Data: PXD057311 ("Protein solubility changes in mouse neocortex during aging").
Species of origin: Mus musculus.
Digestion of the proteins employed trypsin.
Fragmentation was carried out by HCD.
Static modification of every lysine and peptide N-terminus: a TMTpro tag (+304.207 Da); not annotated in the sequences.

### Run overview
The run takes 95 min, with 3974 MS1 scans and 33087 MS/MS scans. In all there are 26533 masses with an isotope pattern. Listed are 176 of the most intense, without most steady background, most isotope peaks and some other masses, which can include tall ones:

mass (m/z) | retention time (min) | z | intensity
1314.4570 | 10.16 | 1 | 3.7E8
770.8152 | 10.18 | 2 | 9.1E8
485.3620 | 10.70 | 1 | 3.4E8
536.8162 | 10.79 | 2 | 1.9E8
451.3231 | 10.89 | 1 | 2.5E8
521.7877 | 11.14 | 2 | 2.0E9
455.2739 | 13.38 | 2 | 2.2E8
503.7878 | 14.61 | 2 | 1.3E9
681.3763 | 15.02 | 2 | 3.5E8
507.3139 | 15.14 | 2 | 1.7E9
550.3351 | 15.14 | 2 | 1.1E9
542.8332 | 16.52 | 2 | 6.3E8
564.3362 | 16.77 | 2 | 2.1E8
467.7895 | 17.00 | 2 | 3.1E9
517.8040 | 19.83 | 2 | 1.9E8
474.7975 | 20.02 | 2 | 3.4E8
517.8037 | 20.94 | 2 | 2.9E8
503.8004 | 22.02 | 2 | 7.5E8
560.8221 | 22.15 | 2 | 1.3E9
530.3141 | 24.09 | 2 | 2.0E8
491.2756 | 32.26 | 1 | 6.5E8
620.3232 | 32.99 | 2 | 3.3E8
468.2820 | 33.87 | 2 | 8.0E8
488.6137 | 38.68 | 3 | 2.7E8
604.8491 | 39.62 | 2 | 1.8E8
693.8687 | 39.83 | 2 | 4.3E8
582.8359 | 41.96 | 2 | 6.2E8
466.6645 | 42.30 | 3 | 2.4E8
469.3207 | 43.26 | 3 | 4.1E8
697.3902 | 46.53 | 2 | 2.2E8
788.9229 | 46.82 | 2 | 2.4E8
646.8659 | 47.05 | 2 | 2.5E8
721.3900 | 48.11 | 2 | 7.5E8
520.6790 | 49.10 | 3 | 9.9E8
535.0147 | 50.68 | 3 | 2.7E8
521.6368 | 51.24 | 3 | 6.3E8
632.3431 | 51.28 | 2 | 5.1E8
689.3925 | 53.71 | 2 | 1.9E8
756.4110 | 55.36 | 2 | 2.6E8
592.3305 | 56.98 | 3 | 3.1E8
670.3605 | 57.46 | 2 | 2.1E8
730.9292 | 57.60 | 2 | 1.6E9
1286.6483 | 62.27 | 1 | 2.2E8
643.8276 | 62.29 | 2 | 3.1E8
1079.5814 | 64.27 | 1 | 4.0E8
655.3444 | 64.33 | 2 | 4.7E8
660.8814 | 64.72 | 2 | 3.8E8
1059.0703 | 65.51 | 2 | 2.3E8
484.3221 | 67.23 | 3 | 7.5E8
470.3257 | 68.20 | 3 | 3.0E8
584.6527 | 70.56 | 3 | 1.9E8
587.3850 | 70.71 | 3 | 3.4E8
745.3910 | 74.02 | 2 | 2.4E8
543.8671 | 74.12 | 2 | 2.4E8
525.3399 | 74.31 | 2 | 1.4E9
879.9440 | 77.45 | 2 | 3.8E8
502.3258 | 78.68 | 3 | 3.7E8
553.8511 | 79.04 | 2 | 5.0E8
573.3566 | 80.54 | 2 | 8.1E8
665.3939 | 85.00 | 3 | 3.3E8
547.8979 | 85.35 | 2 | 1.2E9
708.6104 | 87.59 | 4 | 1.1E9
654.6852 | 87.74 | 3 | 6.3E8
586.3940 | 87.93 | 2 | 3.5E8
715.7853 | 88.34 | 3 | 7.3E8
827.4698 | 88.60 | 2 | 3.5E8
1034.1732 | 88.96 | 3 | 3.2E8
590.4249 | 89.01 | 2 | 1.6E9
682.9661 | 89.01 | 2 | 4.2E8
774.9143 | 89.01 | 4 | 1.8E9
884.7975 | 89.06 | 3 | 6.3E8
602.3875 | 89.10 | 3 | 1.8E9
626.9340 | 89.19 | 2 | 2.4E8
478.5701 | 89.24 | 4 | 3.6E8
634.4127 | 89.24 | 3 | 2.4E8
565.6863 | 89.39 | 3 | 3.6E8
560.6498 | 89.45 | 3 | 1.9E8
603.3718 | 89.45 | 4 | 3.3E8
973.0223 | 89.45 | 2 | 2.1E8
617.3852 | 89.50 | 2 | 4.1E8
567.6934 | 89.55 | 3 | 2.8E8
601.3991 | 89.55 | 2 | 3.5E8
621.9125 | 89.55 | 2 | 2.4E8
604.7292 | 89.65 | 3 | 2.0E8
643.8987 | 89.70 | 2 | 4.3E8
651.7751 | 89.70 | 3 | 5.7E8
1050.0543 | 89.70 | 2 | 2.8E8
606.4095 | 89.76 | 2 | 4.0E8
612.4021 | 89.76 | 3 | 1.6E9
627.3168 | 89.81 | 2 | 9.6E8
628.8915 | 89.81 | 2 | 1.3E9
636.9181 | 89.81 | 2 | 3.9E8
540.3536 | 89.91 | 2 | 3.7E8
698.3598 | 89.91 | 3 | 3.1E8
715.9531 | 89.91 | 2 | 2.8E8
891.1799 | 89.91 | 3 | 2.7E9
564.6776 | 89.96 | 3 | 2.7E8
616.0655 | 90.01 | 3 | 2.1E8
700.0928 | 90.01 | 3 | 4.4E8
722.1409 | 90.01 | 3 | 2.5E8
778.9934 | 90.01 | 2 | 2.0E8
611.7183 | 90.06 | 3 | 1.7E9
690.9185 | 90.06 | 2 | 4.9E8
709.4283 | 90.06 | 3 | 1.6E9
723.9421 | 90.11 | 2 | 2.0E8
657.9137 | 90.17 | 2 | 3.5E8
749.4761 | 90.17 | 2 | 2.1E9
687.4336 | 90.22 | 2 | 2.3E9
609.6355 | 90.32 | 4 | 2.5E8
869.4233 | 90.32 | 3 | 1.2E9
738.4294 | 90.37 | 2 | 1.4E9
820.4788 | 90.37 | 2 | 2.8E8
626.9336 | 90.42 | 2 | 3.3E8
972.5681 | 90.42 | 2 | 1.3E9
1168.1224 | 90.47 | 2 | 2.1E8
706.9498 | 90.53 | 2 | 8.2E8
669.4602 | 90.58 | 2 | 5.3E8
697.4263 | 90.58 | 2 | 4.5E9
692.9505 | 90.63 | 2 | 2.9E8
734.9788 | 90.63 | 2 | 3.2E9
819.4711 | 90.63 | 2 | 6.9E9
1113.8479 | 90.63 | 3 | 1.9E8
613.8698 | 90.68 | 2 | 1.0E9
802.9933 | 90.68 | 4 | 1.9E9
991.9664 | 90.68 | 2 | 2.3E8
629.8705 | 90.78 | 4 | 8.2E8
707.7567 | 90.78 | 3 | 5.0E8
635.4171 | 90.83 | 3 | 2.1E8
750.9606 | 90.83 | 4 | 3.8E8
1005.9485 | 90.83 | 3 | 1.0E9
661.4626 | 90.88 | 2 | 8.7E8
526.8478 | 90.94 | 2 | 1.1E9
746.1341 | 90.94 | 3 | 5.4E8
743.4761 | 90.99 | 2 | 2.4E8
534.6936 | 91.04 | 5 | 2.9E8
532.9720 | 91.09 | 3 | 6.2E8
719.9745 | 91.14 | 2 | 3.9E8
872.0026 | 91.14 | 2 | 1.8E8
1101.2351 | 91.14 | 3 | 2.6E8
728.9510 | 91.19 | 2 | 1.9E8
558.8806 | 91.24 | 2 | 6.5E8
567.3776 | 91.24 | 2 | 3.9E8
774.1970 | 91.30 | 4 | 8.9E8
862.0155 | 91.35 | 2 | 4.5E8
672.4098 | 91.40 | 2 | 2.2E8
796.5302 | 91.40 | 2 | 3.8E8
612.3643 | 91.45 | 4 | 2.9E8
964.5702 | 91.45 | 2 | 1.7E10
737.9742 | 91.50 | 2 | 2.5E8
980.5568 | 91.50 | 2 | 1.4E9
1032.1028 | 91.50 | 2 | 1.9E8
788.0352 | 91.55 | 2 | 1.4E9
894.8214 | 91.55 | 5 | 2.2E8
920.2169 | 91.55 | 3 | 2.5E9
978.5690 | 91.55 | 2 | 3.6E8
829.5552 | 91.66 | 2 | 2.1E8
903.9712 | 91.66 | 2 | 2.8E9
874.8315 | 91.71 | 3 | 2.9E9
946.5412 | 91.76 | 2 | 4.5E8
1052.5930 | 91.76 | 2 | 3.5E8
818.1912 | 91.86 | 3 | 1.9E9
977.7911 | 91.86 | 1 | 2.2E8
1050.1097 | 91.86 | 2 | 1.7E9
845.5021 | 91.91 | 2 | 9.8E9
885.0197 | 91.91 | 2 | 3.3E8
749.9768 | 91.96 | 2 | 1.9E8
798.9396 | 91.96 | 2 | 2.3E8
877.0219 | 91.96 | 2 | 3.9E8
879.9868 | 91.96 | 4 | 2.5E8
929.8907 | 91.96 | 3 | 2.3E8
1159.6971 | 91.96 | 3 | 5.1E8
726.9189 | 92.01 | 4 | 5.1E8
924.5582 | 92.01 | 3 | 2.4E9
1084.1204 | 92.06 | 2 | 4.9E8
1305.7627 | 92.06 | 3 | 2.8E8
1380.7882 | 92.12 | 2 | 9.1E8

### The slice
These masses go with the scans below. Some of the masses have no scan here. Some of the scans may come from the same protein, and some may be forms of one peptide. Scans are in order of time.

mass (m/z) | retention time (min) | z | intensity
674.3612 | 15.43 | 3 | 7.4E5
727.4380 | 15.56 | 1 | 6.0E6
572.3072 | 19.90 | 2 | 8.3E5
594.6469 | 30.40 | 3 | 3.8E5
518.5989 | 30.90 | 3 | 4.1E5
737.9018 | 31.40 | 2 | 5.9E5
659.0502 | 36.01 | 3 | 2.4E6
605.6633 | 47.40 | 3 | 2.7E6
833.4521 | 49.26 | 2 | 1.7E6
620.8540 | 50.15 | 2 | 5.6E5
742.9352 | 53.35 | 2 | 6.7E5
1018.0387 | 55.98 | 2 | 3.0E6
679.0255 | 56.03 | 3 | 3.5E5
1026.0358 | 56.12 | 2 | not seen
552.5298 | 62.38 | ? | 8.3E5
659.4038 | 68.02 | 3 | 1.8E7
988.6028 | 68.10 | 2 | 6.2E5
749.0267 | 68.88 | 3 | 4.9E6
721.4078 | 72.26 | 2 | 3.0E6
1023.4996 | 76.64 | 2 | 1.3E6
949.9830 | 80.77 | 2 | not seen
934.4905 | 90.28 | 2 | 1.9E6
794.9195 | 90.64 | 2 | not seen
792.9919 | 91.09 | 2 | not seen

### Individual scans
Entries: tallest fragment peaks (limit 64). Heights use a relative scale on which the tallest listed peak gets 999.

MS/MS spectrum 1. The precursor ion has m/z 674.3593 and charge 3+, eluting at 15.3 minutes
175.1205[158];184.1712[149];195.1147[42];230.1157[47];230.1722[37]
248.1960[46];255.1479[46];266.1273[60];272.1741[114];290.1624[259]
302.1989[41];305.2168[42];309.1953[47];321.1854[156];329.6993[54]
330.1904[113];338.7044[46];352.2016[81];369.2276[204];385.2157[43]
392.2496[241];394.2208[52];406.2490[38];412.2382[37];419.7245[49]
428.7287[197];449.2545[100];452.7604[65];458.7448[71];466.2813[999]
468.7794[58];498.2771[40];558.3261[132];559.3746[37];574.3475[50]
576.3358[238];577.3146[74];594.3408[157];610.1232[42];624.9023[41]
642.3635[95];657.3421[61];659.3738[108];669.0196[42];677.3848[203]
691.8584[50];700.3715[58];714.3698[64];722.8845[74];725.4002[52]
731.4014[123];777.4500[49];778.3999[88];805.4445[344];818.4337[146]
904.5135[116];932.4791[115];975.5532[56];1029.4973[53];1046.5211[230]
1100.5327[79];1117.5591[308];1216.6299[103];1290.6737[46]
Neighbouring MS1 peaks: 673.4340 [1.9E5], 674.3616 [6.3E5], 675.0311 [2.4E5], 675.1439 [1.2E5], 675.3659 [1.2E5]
Proposed sequence: SPSTQVANNSHQPPPR, 99%
Assignments: 466.2813: y4 | 805.4445: b5 | 1117.5591: y10 | 392.2496: b1 | 576.3358: b3 | 1046.5211: y9 | 369.2276: y3 | 677.3848: b4 | 175.1205: y1 | 594.3408: y5 | 818.4337: y7 | 558.3261: b3-H2O | 731.4014: y6 | 904.5135: b6 | 932.4791: y8 | 272.1741: y2 | 659.3738: b4-H2O | 1216.6299: y11 | 449.2545: y4-NH3 | 778.3999: b12^2 | 352.2016: y3-NH3 | 1100.5327: y10-NH3 | 577.3146: y5-NH3 | 714.3698: b11^2 | 266.1273: HQ internal | 975.5532: b7 | 1029.4973: y9-NH3 | 777.4500: a5 | 230.1157: TQ internal | 1290.6737: b10 | 255.1479: y2-NH3 | 195.1147: PP internal | 305.2168: tag ion

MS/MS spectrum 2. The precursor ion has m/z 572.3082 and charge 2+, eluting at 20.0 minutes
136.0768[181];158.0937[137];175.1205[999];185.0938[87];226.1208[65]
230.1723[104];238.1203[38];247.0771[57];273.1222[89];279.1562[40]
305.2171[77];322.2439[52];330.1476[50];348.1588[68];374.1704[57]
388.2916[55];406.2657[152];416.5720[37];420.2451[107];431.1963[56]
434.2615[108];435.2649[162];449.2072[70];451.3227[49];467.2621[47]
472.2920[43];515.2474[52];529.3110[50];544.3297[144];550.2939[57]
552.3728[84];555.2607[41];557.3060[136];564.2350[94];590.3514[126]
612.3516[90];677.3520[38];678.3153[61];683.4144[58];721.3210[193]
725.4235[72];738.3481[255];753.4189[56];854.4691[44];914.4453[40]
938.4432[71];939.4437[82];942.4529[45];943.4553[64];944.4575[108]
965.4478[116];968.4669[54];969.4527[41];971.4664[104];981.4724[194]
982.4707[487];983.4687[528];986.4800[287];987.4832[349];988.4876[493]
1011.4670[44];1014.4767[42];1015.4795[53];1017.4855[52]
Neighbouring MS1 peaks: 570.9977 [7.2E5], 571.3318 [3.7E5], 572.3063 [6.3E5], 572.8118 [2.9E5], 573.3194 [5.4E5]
Proposed sequence: TPSYTDR, 99%
Assignments: 175.1205: y1 | 738.3481: y6 | 721.3210: y6-NH3 | 136.0768: immonium Y | 406.2657: b1 | 158.0937: y1-NH3 | 590.3514: b3 | 564.2350: PSYTD internal | 273.1222: y2-NH3 | 305.2171: tag ion | 725.4235: a4 | 449.2072: PSYT internal | 348.1588: PSY internal | 374.1704: y3-NH3 | 753.4189: b4 | 330.1476: PSY-H2O internal | 854.4691: b5

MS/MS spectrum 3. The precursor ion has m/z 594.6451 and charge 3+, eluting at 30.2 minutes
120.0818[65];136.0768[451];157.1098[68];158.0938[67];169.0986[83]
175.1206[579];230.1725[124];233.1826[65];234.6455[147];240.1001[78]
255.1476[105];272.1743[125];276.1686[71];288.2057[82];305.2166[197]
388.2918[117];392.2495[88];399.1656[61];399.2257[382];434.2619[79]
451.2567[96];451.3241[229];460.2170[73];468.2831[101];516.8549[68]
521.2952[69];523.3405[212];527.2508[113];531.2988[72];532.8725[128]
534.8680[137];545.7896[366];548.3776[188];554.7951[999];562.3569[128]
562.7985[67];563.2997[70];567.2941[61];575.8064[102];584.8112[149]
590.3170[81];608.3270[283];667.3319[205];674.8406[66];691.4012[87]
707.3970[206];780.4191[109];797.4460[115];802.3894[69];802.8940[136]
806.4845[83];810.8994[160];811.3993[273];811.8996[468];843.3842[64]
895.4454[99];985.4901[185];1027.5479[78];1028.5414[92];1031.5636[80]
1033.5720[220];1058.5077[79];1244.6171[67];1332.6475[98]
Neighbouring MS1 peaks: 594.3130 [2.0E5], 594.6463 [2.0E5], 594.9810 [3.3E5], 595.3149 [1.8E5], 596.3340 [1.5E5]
Proposed sequence: ESSVYDISEHRR, 99%
Assignments: 175.1206: y1 | 136.0768: immonium Y | 399.2257: y6^2 | 608.3270: b3 | 707.3970: b4 | 667.3319: y5-NH3 | 305.2166: tag ion | 985.4901: b6 | 234.6455: y3^2 | 797.4460: y6 | 780.4191: y6-NH3 | 468.2831: y3 | 895.4454: y7-NH3 | 451.2567: y3-NH3 | 590.3170: b3-H2O | 1058.5077: y8-NH3 | 434.2619: b1 | 521.2952: b2 | 157.1098: y1-H2O | 158.0938: y1-NH3 | 1244.6171: y10-NH3 | 674.8406: y11^2

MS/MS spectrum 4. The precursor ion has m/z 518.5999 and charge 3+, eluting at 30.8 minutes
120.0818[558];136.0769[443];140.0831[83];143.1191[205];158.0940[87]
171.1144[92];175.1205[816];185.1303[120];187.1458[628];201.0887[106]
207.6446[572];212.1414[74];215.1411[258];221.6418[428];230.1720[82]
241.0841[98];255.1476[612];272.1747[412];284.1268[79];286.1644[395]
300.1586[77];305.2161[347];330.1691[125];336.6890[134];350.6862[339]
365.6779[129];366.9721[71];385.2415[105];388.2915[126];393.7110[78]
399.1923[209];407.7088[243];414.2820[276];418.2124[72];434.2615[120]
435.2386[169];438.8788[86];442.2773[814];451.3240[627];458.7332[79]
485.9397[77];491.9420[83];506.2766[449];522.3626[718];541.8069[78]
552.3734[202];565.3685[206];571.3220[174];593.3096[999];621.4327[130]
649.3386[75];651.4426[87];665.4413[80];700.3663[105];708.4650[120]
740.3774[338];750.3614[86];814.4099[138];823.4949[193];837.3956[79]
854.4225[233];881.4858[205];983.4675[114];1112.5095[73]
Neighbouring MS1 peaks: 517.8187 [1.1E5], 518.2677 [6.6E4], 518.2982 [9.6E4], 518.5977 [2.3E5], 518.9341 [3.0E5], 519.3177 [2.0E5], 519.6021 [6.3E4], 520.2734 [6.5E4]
Proposed sequence: HEENFSAYPR, 99%
Assignments: 593.3096: y5 | 175.1205: y1 | 442.2773: b1 | 255.1476: y2-NH3 | 120.0818: immonium F | 506.2766: y4 | 136.0769: immonium Y | 221.6418: b1^2 | 272.1747: y2 | 286.1644: b2^2 | 305.2161: tag ion | 350.6862: b3^2 | 740.3774: y6 | 414.2820: a1 | 407.7088: b4^2 | 854.4225: y7 | 399.1923: b4-NH3^2 | 571.3220: b2 | 435.2386: y3 | 814.4099: b4 | 983.4675: y8 | 700.3663: b3 | 158.0940: y1-NH3 | 837.3956: y7-NH3 | 1112.5095: y9 | 418.2124: y3-NH3

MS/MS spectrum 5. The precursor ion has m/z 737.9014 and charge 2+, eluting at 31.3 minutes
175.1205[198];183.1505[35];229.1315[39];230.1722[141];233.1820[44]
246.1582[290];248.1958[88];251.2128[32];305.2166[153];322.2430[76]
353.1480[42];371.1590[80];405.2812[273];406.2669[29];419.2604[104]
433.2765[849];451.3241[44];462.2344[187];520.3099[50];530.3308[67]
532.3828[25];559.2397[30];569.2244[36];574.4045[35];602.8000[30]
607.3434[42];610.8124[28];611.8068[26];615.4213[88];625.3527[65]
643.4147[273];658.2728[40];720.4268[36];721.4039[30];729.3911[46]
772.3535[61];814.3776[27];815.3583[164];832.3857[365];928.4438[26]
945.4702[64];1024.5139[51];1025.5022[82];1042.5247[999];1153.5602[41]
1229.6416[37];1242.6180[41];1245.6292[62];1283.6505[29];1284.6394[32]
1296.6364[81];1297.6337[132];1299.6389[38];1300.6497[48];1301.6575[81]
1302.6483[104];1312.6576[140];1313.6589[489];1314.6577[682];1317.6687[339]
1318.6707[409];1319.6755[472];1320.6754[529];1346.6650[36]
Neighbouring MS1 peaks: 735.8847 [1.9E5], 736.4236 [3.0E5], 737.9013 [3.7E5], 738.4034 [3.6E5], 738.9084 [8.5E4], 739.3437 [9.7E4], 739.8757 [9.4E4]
Proposed sequence: QPLPGSESEAR, 99%
Assignments: 1042.5247: y10 | 433.2765: b1 | 832.3857: y8 | 246.1582: y2 | 405.2812: a1 | 643.4147: b3 | 175.1205: y1 | 462.2344: y4 | 815.3583: y8-NH3 | 305.2166: tag ion | 615.4213: a3 | 1025.5022: y10-NH3 | 371.1590: PGSE internal | 530.3308: b2 | 945.4702: y9 | 1024.5139: y10-H2O | 729.3911: precursor-NH3^2 | 229.1315: y2-NH3 | 1229.6416: b9 | 1283.6505: b10-NH3 | 814.3776: y8-H2O | 928.4438: y9-NH3

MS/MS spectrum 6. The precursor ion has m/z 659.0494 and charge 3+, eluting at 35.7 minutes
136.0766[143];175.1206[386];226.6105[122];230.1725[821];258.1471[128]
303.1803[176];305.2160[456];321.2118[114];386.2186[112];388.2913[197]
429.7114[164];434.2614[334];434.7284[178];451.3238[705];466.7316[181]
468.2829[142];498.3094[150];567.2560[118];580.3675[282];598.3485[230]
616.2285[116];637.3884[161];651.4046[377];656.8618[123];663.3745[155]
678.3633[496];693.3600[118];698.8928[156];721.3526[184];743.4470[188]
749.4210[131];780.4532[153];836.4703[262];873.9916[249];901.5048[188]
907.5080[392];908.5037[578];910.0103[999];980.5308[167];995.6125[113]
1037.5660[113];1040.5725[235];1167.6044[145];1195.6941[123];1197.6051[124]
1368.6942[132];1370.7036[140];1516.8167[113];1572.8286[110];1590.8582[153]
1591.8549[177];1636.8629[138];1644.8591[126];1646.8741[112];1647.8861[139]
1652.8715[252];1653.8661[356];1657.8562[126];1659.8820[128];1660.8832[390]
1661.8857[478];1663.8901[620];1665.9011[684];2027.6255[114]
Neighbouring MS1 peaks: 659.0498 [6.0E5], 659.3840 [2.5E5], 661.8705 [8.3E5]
Proposed sequence: EKEAEEAEK, 99%
Assignments: 451.3238: y1 | 305.2160: tag ion | 651.4046: y3 | 434.2614: b1 | 580.3675: y2 | 598.3485: b5^2 | 980.5308: y6 | 780.4532: y4 | 498.3094: b3^2 | 1195.6941: b5 | 995.6125: b3

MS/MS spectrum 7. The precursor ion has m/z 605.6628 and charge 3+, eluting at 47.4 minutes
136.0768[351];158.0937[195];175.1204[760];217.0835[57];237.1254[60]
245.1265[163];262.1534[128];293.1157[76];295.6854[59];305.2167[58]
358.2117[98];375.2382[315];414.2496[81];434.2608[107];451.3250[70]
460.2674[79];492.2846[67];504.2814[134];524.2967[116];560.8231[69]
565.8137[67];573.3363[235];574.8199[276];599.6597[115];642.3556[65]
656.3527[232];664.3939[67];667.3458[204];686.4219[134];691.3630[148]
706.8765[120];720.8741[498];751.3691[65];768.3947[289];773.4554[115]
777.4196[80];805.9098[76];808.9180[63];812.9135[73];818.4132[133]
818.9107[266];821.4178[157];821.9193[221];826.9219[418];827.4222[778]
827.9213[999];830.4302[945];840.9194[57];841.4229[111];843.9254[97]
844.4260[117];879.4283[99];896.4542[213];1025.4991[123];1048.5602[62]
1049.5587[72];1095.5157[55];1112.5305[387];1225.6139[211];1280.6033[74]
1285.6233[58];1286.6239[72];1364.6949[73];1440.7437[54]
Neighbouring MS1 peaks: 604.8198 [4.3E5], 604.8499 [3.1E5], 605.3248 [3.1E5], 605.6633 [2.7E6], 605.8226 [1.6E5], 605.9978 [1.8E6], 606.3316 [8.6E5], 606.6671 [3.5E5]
Proposed sequence: M[Oxidation]SQTHFQLFISR, 90%
Assignments: 175.1204: y1 | 720.8741: b9^2 | 375.2382: y3 | 768.3947: b4 | 574.8199: y9^2 | 667.3458: b3 | 158.0937: y1-NH3 | 245.1265: y2-NH3 | 262.1534: y2 | 524.2967: y8^2 | 599.6597: precursor-H2O^3 | 358.2117: y3-NH3 | 777.4196: b10^2 | 565.8137: y9-H2O^2 | 751.3691: b4-NH3 | 305.2167: tag ion | 1440.7437: b9

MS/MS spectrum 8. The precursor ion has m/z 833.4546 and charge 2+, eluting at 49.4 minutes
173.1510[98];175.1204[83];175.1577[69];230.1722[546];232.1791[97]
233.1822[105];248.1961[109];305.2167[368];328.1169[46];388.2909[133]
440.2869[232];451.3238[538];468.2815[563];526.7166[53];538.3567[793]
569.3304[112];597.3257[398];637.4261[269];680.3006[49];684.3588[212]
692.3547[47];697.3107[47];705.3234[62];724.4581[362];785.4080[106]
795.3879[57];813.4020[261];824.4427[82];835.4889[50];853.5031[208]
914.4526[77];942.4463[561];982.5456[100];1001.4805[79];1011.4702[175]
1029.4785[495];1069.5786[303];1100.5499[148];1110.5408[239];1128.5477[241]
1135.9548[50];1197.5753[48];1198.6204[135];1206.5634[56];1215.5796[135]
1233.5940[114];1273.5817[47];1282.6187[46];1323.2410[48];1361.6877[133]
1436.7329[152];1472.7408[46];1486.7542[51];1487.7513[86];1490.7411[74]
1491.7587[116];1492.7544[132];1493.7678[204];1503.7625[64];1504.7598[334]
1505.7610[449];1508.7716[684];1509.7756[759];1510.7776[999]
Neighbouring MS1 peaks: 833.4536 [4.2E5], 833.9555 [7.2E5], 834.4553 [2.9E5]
Proposed sequence: YESEESVSK, 99%
Assignments: 538.3567: y2 | 468.2815: b1 | 942.4463: b5 | 451.3238: y1 | 1029.4785: b6 | 597.3257: b2 | 305.2167: tag ion | 724.4581: y4 | 1069.5786: y7 | 637.4261: y3 | 813.4020: b4 | 1128.5477: b7 | 1110.5408: b7-H2O | 440.2869: a1 | 684.3588: b3 | 853.5031: y5 | 1011.4702: b6-H2O | 1100.5499: a7 | 1215.5796: b8 | 1198.6204: y8 | 569.3304: a2 | 785.4080: a4 | 982.5456: y6 | 824.4427: precursor-H2O^2 | 1001.4805: a6 | 914.4526: a5 | 795.3879: b4-H2O | 835.4889: y5-H2O | 1197.5753: b8-H2O

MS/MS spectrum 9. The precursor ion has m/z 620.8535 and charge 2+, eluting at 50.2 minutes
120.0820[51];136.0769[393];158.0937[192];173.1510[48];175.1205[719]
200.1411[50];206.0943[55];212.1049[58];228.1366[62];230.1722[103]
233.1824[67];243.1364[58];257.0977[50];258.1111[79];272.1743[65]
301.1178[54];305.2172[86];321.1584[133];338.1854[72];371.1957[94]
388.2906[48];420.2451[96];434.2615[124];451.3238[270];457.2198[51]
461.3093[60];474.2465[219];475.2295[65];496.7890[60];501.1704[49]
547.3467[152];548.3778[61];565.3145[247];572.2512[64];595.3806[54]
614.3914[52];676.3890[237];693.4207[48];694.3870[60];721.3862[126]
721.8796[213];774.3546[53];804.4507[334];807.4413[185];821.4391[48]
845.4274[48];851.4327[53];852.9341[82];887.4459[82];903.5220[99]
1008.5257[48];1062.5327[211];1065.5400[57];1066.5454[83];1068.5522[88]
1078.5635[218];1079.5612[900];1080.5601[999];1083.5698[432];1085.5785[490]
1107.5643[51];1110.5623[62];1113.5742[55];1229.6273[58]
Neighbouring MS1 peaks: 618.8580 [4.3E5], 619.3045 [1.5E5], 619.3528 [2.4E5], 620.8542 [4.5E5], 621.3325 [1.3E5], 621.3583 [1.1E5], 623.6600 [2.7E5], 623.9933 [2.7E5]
Proposed sequence: EIEQVYR, 99%
Assignments: 175.1205: y1 | 136.0769: immonium Y | 804.4507: b4 | 565.3145: y4 | 676.3890: b3 | 158.0937: y1-NH3 | 807.4413: y6 | 547.3467: b2 | 321.1584: y2-NH3 | 434.2615: b1 | 903.5220: b5 | 371.1957: IEQ internal | 305.2172: tag ion | 338.1854: y2

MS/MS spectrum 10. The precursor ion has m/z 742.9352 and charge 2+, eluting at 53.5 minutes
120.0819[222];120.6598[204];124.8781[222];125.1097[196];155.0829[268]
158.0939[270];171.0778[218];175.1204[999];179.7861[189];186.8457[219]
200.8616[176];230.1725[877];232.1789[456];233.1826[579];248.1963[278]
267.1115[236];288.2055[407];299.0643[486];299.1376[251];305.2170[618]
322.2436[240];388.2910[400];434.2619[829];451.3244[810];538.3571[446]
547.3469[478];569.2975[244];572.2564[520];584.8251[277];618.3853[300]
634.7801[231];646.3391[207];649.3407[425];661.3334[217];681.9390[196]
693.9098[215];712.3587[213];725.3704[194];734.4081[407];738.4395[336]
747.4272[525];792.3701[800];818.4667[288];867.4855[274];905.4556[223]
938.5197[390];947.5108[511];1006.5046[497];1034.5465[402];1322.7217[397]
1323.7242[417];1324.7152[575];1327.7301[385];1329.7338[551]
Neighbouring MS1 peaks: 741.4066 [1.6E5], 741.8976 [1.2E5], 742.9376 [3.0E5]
Proposed sequence: ELAEAESK, 99%
Assignments: 434.2619: b1 | 451.3244: y1 | 305.2170: tag ion | 747.4272: b4 | 947.5108: b6 | 547.3469: b2 | 538.3571: y2 | 1034.5465: b7 | 938.5197: y6 | 738.4395: y4 | 618.3853: b3 | 818.4667: b5 | 867.4855: y5

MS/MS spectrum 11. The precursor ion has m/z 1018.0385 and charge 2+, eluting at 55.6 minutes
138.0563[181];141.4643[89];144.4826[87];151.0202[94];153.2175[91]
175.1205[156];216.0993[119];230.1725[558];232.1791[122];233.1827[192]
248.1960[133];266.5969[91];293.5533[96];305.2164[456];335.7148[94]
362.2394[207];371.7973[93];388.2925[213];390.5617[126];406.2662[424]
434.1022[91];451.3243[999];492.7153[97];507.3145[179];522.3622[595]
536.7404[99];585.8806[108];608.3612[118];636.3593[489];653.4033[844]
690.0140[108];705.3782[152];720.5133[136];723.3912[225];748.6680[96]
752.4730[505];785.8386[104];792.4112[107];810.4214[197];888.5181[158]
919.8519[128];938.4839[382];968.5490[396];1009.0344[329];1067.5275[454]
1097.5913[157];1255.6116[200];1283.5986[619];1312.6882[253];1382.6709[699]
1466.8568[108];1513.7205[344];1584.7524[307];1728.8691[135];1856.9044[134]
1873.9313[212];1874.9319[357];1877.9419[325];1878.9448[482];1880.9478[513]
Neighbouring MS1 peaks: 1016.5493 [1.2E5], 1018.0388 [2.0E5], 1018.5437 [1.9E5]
Proposed sequence: TTESSQESEVMAK, 99%
Assignments: 451.3243: y1 | 653.4033: y3 | 1382.6709: b10 | 1283.5986: b9 | 522.3622: y2 | 752.4730: y4 | 636.3593: b3 | 305.2164: tag ion | 1067.5275: b7 | 406.2662: b1 | 968.5490: y6 | 938.4839: b6 | 1513.7205: b11 | 1009.0344: precursor-H2O^2 | 1584.7524: b12 | 1312.6882: y9 | 723.3912: b4 | 1255.6116: a9 | 810.4214: b5 | 507.3145: b2 | 1097.5913: y7 | 705.3782: b4-H2O | 216.0993: SQ internal | 608.3612: a3 | 792.4112: b5-H2O

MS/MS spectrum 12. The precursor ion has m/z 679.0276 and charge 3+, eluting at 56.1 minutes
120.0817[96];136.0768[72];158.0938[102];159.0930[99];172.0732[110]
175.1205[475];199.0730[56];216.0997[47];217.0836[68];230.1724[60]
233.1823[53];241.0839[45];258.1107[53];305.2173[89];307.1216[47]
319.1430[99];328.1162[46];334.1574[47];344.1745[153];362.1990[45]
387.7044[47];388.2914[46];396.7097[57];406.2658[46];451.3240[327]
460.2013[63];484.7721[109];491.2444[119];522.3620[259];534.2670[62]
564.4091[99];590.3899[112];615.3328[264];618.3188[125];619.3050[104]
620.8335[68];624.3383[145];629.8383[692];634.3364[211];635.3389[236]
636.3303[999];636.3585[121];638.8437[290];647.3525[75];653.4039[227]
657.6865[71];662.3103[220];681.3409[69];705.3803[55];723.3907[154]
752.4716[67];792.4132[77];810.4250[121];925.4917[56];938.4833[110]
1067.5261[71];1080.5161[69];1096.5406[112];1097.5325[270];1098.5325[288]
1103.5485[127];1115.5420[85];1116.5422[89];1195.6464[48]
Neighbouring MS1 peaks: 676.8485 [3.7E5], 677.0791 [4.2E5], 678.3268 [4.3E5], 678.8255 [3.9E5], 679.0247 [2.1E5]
The same neutral mass as scan 11, at another charge and at about the same time. The peaks in common include scan 11's b4, b5, b6, b7, y1, y2, y3 and y4.
Proposed sequence: TTESSQESEVMAK, 99%
Assignments: 451.3240: y1 | 522.3620: y2 | 653.4039: y3 | 723.3907: b4 | 810.4250: b5 | 636.3585: b3 | 938.4833: b6 | 305.2173: tag ion | 792.4132: b5-H2O | 1067.5261: b7 | 752.4716: y4 | 705.3803: b4-H2O | 406.2658: b1

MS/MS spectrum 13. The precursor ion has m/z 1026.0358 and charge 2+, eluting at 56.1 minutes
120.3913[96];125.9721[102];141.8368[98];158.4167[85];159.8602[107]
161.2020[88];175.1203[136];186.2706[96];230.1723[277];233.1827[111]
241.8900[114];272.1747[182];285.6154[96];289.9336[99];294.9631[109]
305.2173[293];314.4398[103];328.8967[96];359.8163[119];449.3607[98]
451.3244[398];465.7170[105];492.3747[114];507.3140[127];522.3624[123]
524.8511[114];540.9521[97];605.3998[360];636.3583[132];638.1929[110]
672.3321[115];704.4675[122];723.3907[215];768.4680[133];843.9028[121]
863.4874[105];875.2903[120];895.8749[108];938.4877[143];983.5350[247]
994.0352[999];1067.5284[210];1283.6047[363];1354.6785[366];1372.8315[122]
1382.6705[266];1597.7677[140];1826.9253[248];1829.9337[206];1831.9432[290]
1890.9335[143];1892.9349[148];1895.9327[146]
Compared with scan 11, this peptide measures about 15.99 Da heavier. Shared peaks include that scan's b3, b4, b6, b7, b9, b10, y1 and y2. Moved by the same mass: scan 11's y4 to 768.4680.
Proposed sequence: TTESSQESEVM[Oxidation]AK, 99%
Assignments: 994.0352: precursor-CH4SO^2 | 451.3244: y1 | 1354.6785: a10 | 1283.6047: b9 | 605.3998: y3-CH4SO | 305.2173: tag ion | 1382.6705: b10 | 723.3907: b4 | 1067.5284: b7 | 938.4877: b6 | 768.4680: y4 | 636.3583: b3 | 507.3140: b2 | 522.3624: y2 | 704.4675: y4-CH4SO

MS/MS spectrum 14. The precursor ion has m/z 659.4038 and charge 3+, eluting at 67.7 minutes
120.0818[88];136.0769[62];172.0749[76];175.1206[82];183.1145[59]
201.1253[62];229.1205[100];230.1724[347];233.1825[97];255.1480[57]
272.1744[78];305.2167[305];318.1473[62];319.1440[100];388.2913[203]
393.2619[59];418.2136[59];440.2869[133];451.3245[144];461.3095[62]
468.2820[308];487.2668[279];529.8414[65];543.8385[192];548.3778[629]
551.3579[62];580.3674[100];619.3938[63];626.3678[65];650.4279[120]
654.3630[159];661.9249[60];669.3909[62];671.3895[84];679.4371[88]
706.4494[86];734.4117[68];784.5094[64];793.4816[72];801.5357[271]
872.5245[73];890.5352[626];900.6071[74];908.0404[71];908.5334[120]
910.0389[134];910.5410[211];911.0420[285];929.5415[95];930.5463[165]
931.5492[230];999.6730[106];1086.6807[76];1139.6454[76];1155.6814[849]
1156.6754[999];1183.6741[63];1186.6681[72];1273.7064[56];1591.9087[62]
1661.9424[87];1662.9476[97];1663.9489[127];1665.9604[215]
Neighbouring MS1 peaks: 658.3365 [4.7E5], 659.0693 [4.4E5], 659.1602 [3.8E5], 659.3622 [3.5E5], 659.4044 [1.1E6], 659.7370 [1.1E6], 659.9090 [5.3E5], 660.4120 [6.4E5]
Proposed sequence: YWKPSGTPK, 99%
Assignments: 548.3778: y2 | 890.5352: y6 | 468.2820: b1 | 305.2167: tag ion | 543.8385: b3^2 | 654.3630: b2 | 451.3245: y1 | 440.2869: a1 | 706.4494: y4 | 872.5245: y6-H2O | 793.4816: y5 | 626.3678: a2 | 136.0769: immonium Y | 661.9249: y7^2

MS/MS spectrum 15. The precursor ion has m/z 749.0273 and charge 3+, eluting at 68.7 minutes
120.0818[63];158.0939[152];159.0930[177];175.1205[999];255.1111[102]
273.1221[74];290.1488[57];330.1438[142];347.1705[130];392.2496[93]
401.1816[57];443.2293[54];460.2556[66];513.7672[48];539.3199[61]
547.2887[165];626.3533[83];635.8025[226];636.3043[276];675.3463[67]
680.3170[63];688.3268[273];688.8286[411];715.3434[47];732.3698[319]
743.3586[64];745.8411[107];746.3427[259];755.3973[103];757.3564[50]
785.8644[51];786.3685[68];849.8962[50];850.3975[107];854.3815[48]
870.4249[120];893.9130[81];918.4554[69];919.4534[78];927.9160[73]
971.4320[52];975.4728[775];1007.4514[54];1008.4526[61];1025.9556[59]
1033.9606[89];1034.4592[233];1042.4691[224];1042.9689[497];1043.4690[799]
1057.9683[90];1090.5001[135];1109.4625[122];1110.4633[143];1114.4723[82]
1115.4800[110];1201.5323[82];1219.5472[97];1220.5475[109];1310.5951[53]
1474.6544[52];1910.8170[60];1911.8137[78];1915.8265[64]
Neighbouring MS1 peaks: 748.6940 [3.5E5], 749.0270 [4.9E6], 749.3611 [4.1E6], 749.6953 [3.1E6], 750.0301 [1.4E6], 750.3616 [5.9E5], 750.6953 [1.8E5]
Proposed sequence: SFSEDREDGWGQSLGDR, 99%
Assignments: 175.1205: y1 | 975.4728: y9 | 688.8286: y12^2+i | 732.3698: y7 | 636.3043: b8^2+i | 688.3268: y12^2 | 635.8025: b8^2 | 159.0930: immonium W | 547.2887: y5 | 158.0939: y1-NH3 | 330.1438: y3-NH3 | 1090.5001: y10 | 347.1705: y3 | 870.4249: b5 | 1220.5475: y11+i | 745.8411: y13^2 | 755.3973: b4 | 1219.5472: y11 | 392.2496: b1 | 626.3533: b3 | 1201.5323: y11-H2O | 919.4534: y8+i | 273.1221: y2-NH3 | 918.4554: y8 | 786.3685: b11^2+i | 675.3463: y6 | 460.2556: y4 | 120.0818: immonium F | 539.3199: b2 | 290.1488: y2 | 401.1816: EDR internal | 443.2293: y4-NH3 | 1310.5951: b9-NH3 | 785.8644: b11^2 | 757.3564: b10^2 | 849.8962: b12^2 | 513.7672: b6^2 | 715.3434: y7-NH3

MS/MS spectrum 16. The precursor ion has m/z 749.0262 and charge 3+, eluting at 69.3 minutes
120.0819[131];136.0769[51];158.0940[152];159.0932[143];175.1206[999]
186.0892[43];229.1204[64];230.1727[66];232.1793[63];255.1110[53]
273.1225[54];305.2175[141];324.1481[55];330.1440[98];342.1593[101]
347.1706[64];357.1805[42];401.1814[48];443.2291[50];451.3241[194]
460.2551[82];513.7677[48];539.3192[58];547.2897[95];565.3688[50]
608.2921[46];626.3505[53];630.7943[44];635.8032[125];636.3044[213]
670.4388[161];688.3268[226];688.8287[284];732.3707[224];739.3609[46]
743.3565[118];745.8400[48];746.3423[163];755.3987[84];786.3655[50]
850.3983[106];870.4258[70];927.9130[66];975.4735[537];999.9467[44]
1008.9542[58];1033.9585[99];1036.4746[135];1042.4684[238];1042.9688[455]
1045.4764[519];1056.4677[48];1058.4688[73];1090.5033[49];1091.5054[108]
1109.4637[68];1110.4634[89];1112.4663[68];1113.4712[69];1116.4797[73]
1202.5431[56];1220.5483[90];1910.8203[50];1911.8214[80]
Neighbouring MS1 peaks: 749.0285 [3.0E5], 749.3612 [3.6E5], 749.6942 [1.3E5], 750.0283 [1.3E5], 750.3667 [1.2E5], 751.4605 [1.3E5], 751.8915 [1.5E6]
The same precursor as scan 15. Recurring here: scan 15's y3, y4, y5, y7, y9, y10, y12^2 and y13^2.
Proposed sequence: SFSEDREDGWGQSLGDR, 99%
Assignments: 175.1206: y1 | 975.4735: y9 | 688.8287: y12^2+i | 688.3268: y12^2 | 732.3707: y7 | 158.0940: y1-NH3 | 159.0932: immonium W | 305.2175: tag ion | 120.0819: immonium F | 635.8032: b8^2 | 743.3565: precursor-NH3^3 | 330.1440: y3-NH3 | 547.2897: y5 | 755.3987: b4 | 460.2551: y4 | 870.4258: b5 | 347.1706: y3 | 539.3192: b2 | 273.1225: y2-NH3 | 626.3505: b3 | 443.2291: y4-NH3 | 1090.5033: y10 | 401.1814: EDR internal | 745.8400: y13^2 | 513.7677: b6^2 | 186.0892: GQ internal

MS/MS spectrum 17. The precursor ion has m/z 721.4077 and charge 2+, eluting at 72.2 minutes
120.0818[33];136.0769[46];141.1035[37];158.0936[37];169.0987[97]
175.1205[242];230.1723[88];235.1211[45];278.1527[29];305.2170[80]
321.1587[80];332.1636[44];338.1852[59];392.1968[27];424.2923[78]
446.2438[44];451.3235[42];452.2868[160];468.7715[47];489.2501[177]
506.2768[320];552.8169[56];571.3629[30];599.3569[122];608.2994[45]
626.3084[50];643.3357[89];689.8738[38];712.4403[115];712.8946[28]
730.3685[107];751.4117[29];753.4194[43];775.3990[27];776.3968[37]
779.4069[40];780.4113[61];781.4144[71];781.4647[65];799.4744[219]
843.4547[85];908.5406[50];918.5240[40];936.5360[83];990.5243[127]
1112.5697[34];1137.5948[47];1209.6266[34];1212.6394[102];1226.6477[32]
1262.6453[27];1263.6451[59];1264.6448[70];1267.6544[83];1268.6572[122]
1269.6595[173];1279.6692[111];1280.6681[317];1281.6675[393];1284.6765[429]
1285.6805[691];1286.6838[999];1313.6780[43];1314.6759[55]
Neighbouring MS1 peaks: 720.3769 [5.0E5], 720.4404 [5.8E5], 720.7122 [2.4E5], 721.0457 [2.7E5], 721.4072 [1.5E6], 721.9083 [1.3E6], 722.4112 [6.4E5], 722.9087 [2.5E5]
Proposed sequence: FFLSHPAYR, 99%
Assignments: 506.2768: y4 | 175.1205: y1 | 799.4744: b4 | 489.2501: y4-NH3 | 452.2868: b1 | 990.5243: y8 | 599.3569: b2 | 712.4403: b3 | 730.3685: y6 | 643.3357: y5 | 843.4547: y7 | 936.5360: b5 | 321.1587: y2-NH3 | 305.2170: tag ion | 424.2923: a1 | 781.4647: b4-H2O | 338.1852: y2 | 552.8169: b7^2 | 908.5406: a5 | 626.3084: y5-NH3 | 468.7715: b5^2 | 136.0769: immonium Y | 332.1636: PAY internal | 918.5240: b5-H2O | 158.0936: y1-NH3 | 120.0818: immonium F | 571.3629: a2 | 712.8946: precursor-NH3^2 | 392.1968: y3-NH3

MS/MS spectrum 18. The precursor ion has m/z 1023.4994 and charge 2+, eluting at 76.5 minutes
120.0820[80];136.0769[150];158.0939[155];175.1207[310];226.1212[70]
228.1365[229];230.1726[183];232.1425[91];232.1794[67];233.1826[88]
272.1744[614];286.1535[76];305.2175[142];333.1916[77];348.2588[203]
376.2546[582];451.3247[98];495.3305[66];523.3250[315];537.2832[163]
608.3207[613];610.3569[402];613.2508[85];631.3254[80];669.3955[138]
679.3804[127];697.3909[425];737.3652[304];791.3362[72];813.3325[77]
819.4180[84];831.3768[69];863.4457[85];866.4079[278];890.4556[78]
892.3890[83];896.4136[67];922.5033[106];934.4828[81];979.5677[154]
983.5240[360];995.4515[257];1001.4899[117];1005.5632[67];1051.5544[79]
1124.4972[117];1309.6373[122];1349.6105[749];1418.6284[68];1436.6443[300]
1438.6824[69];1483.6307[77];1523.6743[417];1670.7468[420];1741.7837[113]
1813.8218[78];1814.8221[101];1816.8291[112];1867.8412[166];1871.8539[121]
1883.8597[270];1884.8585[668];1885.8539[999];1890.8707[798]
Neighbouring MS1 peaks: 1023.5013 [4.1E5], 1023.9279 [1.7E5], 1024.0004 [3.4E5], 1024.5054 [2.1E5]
Proposed sequence: AFSSPQEEEEAGFTGR, 99%
Assignments: 1349.6105: y12 | 608.3207: y6 | 376.2546: b1 | 697.3909: b4 | 1670.7468: y15 | 1523.6743: y14 | 610.3569: b3 | 523.3250: b2 | 175.1207: y1 | 737.3652: y7 | 1436.6443: y13 | 866.4079: y8 | 995.4515: y9 | 348.2588: a1 | 537.2832: y5 | 158.0939: y1-NH3 | 305.2175: tag ion | 669.3955: a4 | 679.3804: b4-H2O | 1309.6373: b9 | 1124.4972: y10 | 922.5033: b6 | 232.1425: y2 | 613.2508: PQEEE internal | 120.0820: immonium F | 1051.5544: b7 | 333.1916: y3 | 226.1212: PQ internal | 1438.6824: b10 | 1418.6284: y13-H2O | 495.3305: a2

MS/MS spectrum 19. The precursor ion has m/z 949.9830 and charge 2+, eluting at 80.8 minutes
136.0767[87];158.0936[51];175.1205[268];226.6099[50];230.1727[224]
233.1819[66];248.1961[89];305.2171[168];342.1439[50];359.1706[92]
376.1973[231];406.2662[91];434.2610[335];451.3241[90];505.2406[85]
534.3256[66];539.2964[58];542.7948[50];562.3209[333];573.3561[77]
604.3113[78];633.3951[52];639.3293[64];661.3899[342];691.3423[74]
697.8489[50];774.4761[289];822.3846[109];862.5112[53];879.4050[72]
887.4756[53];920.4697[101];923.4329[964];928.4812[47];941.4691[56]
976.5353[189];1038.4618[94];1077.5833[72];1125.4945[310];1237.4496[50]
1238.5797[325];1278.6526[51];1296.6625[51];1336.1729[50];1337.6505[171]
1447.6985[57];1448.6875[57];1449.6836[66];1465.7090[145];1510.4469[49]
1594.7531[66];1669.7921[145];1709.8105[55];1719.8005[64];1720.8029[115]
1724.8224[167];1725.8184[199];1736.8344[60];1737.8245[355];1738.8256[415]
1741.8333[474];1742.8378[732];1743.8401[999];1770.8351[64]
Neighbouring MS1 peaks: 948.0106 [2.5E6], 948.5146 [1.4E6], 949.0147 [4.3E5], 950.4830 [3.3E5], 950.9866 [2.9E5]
Proposed sequence: EQVLSDTMSVENSR, 99%
Assignments: 923.4329: y8 | 661.3899: b3 | 434.2610: b1 | 562.3209: b2 | 1238.5797: y11 | 1125.4945: y10 | 774.4761: b4 | 175.1205: y1 | 376.1973: y3 | 976.5353: b6 | 1337.6505: y12 | 305.2171: tag ion | 1465.7090: y13 | 822.3846: y7 | 1038.4618: y9 | 359.1706: y3-NH3 | 406.2662: a1 | 505.2406: y4 | 604.3113: y5 | 691.3423: y6 | 1077.5833: b7 | 1449.6836: y13-NH3+i | 534.3256: a2 | 1448.6875: y13-NH3 | 1447.6985: y13-H2O | 941.4691: precursor-NH3^2 | 633.3951: a3 | 158.0936: y1-NH3

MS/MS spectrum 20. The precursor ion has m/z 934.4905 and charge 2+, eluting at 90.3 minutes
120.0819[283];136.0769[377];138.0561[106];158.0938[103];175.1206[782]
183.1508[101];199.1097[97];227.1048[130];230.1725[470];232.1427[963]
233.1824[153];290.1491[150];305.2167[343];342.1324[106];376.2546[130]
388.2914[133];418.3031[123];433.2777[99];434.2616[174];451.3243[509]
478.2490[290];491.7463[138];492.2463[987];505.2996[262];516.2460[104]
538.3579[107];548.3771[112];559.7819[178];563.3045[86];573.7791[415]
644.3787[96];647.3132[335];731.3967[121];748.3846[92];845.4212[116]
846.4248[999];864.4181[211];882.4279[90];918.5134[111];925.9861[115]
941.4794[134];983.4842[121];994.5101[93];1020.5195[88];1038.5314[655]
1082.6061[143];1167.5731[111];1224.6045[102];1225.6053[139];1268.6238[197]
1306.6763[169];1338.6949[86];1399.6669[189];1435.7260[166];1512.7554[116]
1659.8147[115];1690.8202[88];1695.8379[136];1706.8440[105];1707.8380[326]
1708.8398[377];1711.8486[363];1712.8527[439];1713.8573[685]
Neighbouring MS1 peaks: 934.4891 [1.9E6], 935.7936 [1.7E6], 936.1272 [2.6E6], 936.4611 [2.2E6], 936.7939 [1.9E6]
Proposed sequence: EESGSSLTEILADGR, 90%
Assignments: 232.1427: y2 | 175.1206: y1 | 305.2167: tag ion | 434.2616: b1 | 1225.6053: b9+i | 925.9861: precursor-NH3^2 | 158.0938: y1-NH3 | 1224.6045: b9 | 644.3787: y6 | 994.5101: b7 | 563.3045: b2

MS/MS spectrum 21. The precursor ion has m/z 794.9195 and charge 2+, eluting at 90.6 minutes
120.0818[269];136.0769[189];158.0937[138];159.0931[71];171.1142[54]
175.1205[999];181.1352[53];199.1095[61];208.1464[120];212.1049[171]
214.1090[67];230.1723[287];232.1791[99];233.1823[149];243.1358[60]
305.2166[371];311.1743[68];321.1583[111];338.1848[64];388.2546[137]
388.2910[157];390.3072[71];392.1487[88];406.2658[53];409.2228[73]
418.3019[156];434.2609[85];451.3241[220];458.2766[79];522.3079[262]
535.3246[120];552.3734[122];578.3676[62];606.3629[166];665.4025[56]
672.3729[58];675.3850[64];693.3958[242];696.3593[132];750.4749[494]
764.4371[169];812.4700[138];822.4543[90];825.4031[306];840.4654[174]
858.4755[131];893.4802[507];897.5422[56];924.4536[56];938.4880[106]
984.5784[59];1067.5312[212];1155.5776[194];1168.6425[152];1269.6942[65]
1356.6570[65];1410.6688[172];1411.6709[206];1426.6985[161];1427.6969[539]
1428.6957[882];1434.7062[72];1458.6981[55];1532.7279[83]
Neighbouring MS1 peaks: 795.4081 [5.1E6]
Proposed sequence: EFDEIELAYR, 99%
Assignments: 175.1205: y1 | 893.4802: y7 | 305.2166: tag ion | 825.4031: b4 | 120.0818: immonium F | 522.3079: y4 | 1067.5312: b6 | 1155.5776: y9 | 136.0769: immonium Y | 764.4371: y6 | 158.0937: y1-NH3 | 696.3593: b3 | 321.1583: y2-NH3 | 938.4880: b5 | 392.1487: FDE internal | 434.2609: b1 | 409.2228: y3 | 338.1848: y2 | 406.2658: a1

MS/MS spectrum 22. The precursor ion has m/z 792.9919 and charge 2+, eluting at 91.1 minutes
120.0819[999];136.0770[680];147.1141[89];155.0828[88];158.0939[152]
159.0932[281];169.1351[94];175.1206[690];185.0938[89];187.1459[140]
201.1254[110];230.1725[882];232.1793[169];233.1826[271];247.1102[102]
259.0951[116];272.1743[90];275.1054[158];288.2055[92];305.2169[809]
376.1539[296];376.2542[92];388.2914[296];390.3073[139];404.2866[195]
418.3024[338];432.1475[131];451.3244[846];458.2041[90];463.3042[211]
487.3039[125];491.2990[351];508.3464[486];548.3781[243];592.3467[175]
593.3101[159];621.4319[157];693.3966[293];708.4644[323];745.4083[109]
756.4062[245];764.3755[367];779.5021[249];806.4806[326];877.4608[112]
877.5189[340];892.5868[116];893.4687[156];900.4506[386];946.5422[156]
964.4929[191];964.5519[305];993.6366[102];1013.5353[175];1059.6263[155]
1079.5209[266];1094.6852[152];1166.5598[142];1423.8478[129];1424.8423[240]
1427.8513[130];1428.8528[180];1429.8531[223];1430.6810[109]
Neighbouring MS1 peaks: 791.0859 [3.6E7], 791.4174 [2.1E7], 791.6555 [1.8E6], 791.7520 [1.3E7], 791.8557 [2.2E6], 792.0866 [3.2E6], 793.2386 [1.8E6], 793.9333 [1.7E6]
Proposed sequence: WTTLASIGK, 99%
Assignments: 451.3244: y1 | 305.2169: tag ion | 508.3464: y2 | 491.2990: b1 | 877.5189: b5 | 806.4806: b4 | 708.4644: y4 | 964.5519: b6 | 693.3966: b3 | 159.0932: immonium W | 779.5021: y5 | 463.3042: a1 | 592.3467: b2 | 621.4319: y3 | 946.5422: b6-H2O | 1059.6263: b7-H2O | 1094.6852: y8 | 892.5868: y6 | 993.6366: y7

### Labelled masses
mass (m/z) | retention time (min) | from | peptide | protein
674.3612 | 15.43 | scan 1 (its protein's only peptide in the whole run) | SPSTQVANNSHQPPPR | N4bp1 (rests on one peptide)
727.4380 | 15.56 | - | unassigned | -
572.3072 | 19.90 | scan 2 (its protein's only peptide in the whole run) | TPSYTDR | Inpp5e (rests on one peptide)
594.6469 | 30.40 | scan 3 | ESSVYDISEHRR | Grin2b
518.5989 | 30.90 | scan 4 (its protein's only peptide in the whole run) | HEENFSAYPR | Il33 (rests on one peptide)
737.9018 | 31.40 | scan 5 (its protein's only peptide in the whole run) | QPLPGSESEAR | Pigo (rests on one peptide)
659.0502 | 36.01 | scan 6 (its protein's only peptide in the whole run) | EKEAEEAEK | Rwdd1 (rests on one peptide)
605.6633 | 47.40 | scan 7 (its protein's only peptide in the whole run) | M[Oxidation]SQTHFQLFISR | Clic6 (rests on one peptide)
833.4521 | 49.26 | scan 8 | YESEESVSK | Lyst
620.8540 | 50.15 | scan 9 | EIEQVYR | Pphln1
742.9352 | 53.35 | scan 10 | ELAEAESK | Pphln1
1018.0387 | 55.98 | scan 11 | TTESSQESEVMAK | Dgkd
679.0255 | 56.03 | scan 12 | TTESSQESEVMAK | Dgkd
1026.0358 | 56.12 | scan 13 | TTESSQESEVM[Oxidation]AK | Dgkd
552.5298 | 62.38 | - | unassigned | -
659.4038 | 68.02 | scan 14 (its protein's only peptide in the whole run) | YWKPSGTPK | Mgll (rests on one peptide)
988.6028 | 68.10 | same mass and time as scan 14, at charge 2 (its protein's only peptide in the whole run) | YWKPSGTPK | Mgll (rests on one peptide)
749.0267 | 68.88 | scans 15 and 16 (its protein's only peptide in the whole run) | SFSEDREDGWGQSLGDR | Mast3 (rests on one peptide)
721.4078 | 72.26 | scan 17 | FFLSHPAYR | Dnm3 (or a close relative)
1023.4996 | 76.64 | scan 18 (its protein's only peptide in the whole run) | AFSSPQEEEEAGFTGR | Eloa (rests on one peptide)
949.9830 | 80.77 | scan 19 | EQVLSDTMSVENSR | Lyst
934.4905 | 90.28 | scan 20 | EESGSSLTEILADGR | Epb41l1
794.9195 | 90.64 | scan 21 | EFDEIELAYR | Grin2b
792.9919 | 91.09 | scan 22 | WTTLASIGK | Dgkd (or a close relative)

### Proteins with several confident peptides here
- Scans 3 and 21: 2 peptides of Glutamate receptor ionotropic, NMDA 2B (Grin2b, Q01097). These scans cover residues 928-939 and 1101-1110 of its 1482 residues.
- Scans 8 and 19: 2 peptides of Lysosomal-trafficking regulator (Lyst, P97412). These scans cover residues 212-225 and 2837-2845 of its 3788 residues.
- Scans 9 and 10: 2 peptides of Periphilin-1 (Pphln1, Q8K2H1). These scans cover residues 242-249 and 314-320 of its 381 residues.
- Scans 11, 12, 13 and 22: 2 peptides of Diacylglycerol kinase delta (Dgkd, E9PUQ8). These scans cover residues 215-223 and 525-537 of its 1220 residues. 1 of the peptides could also come from a close relative.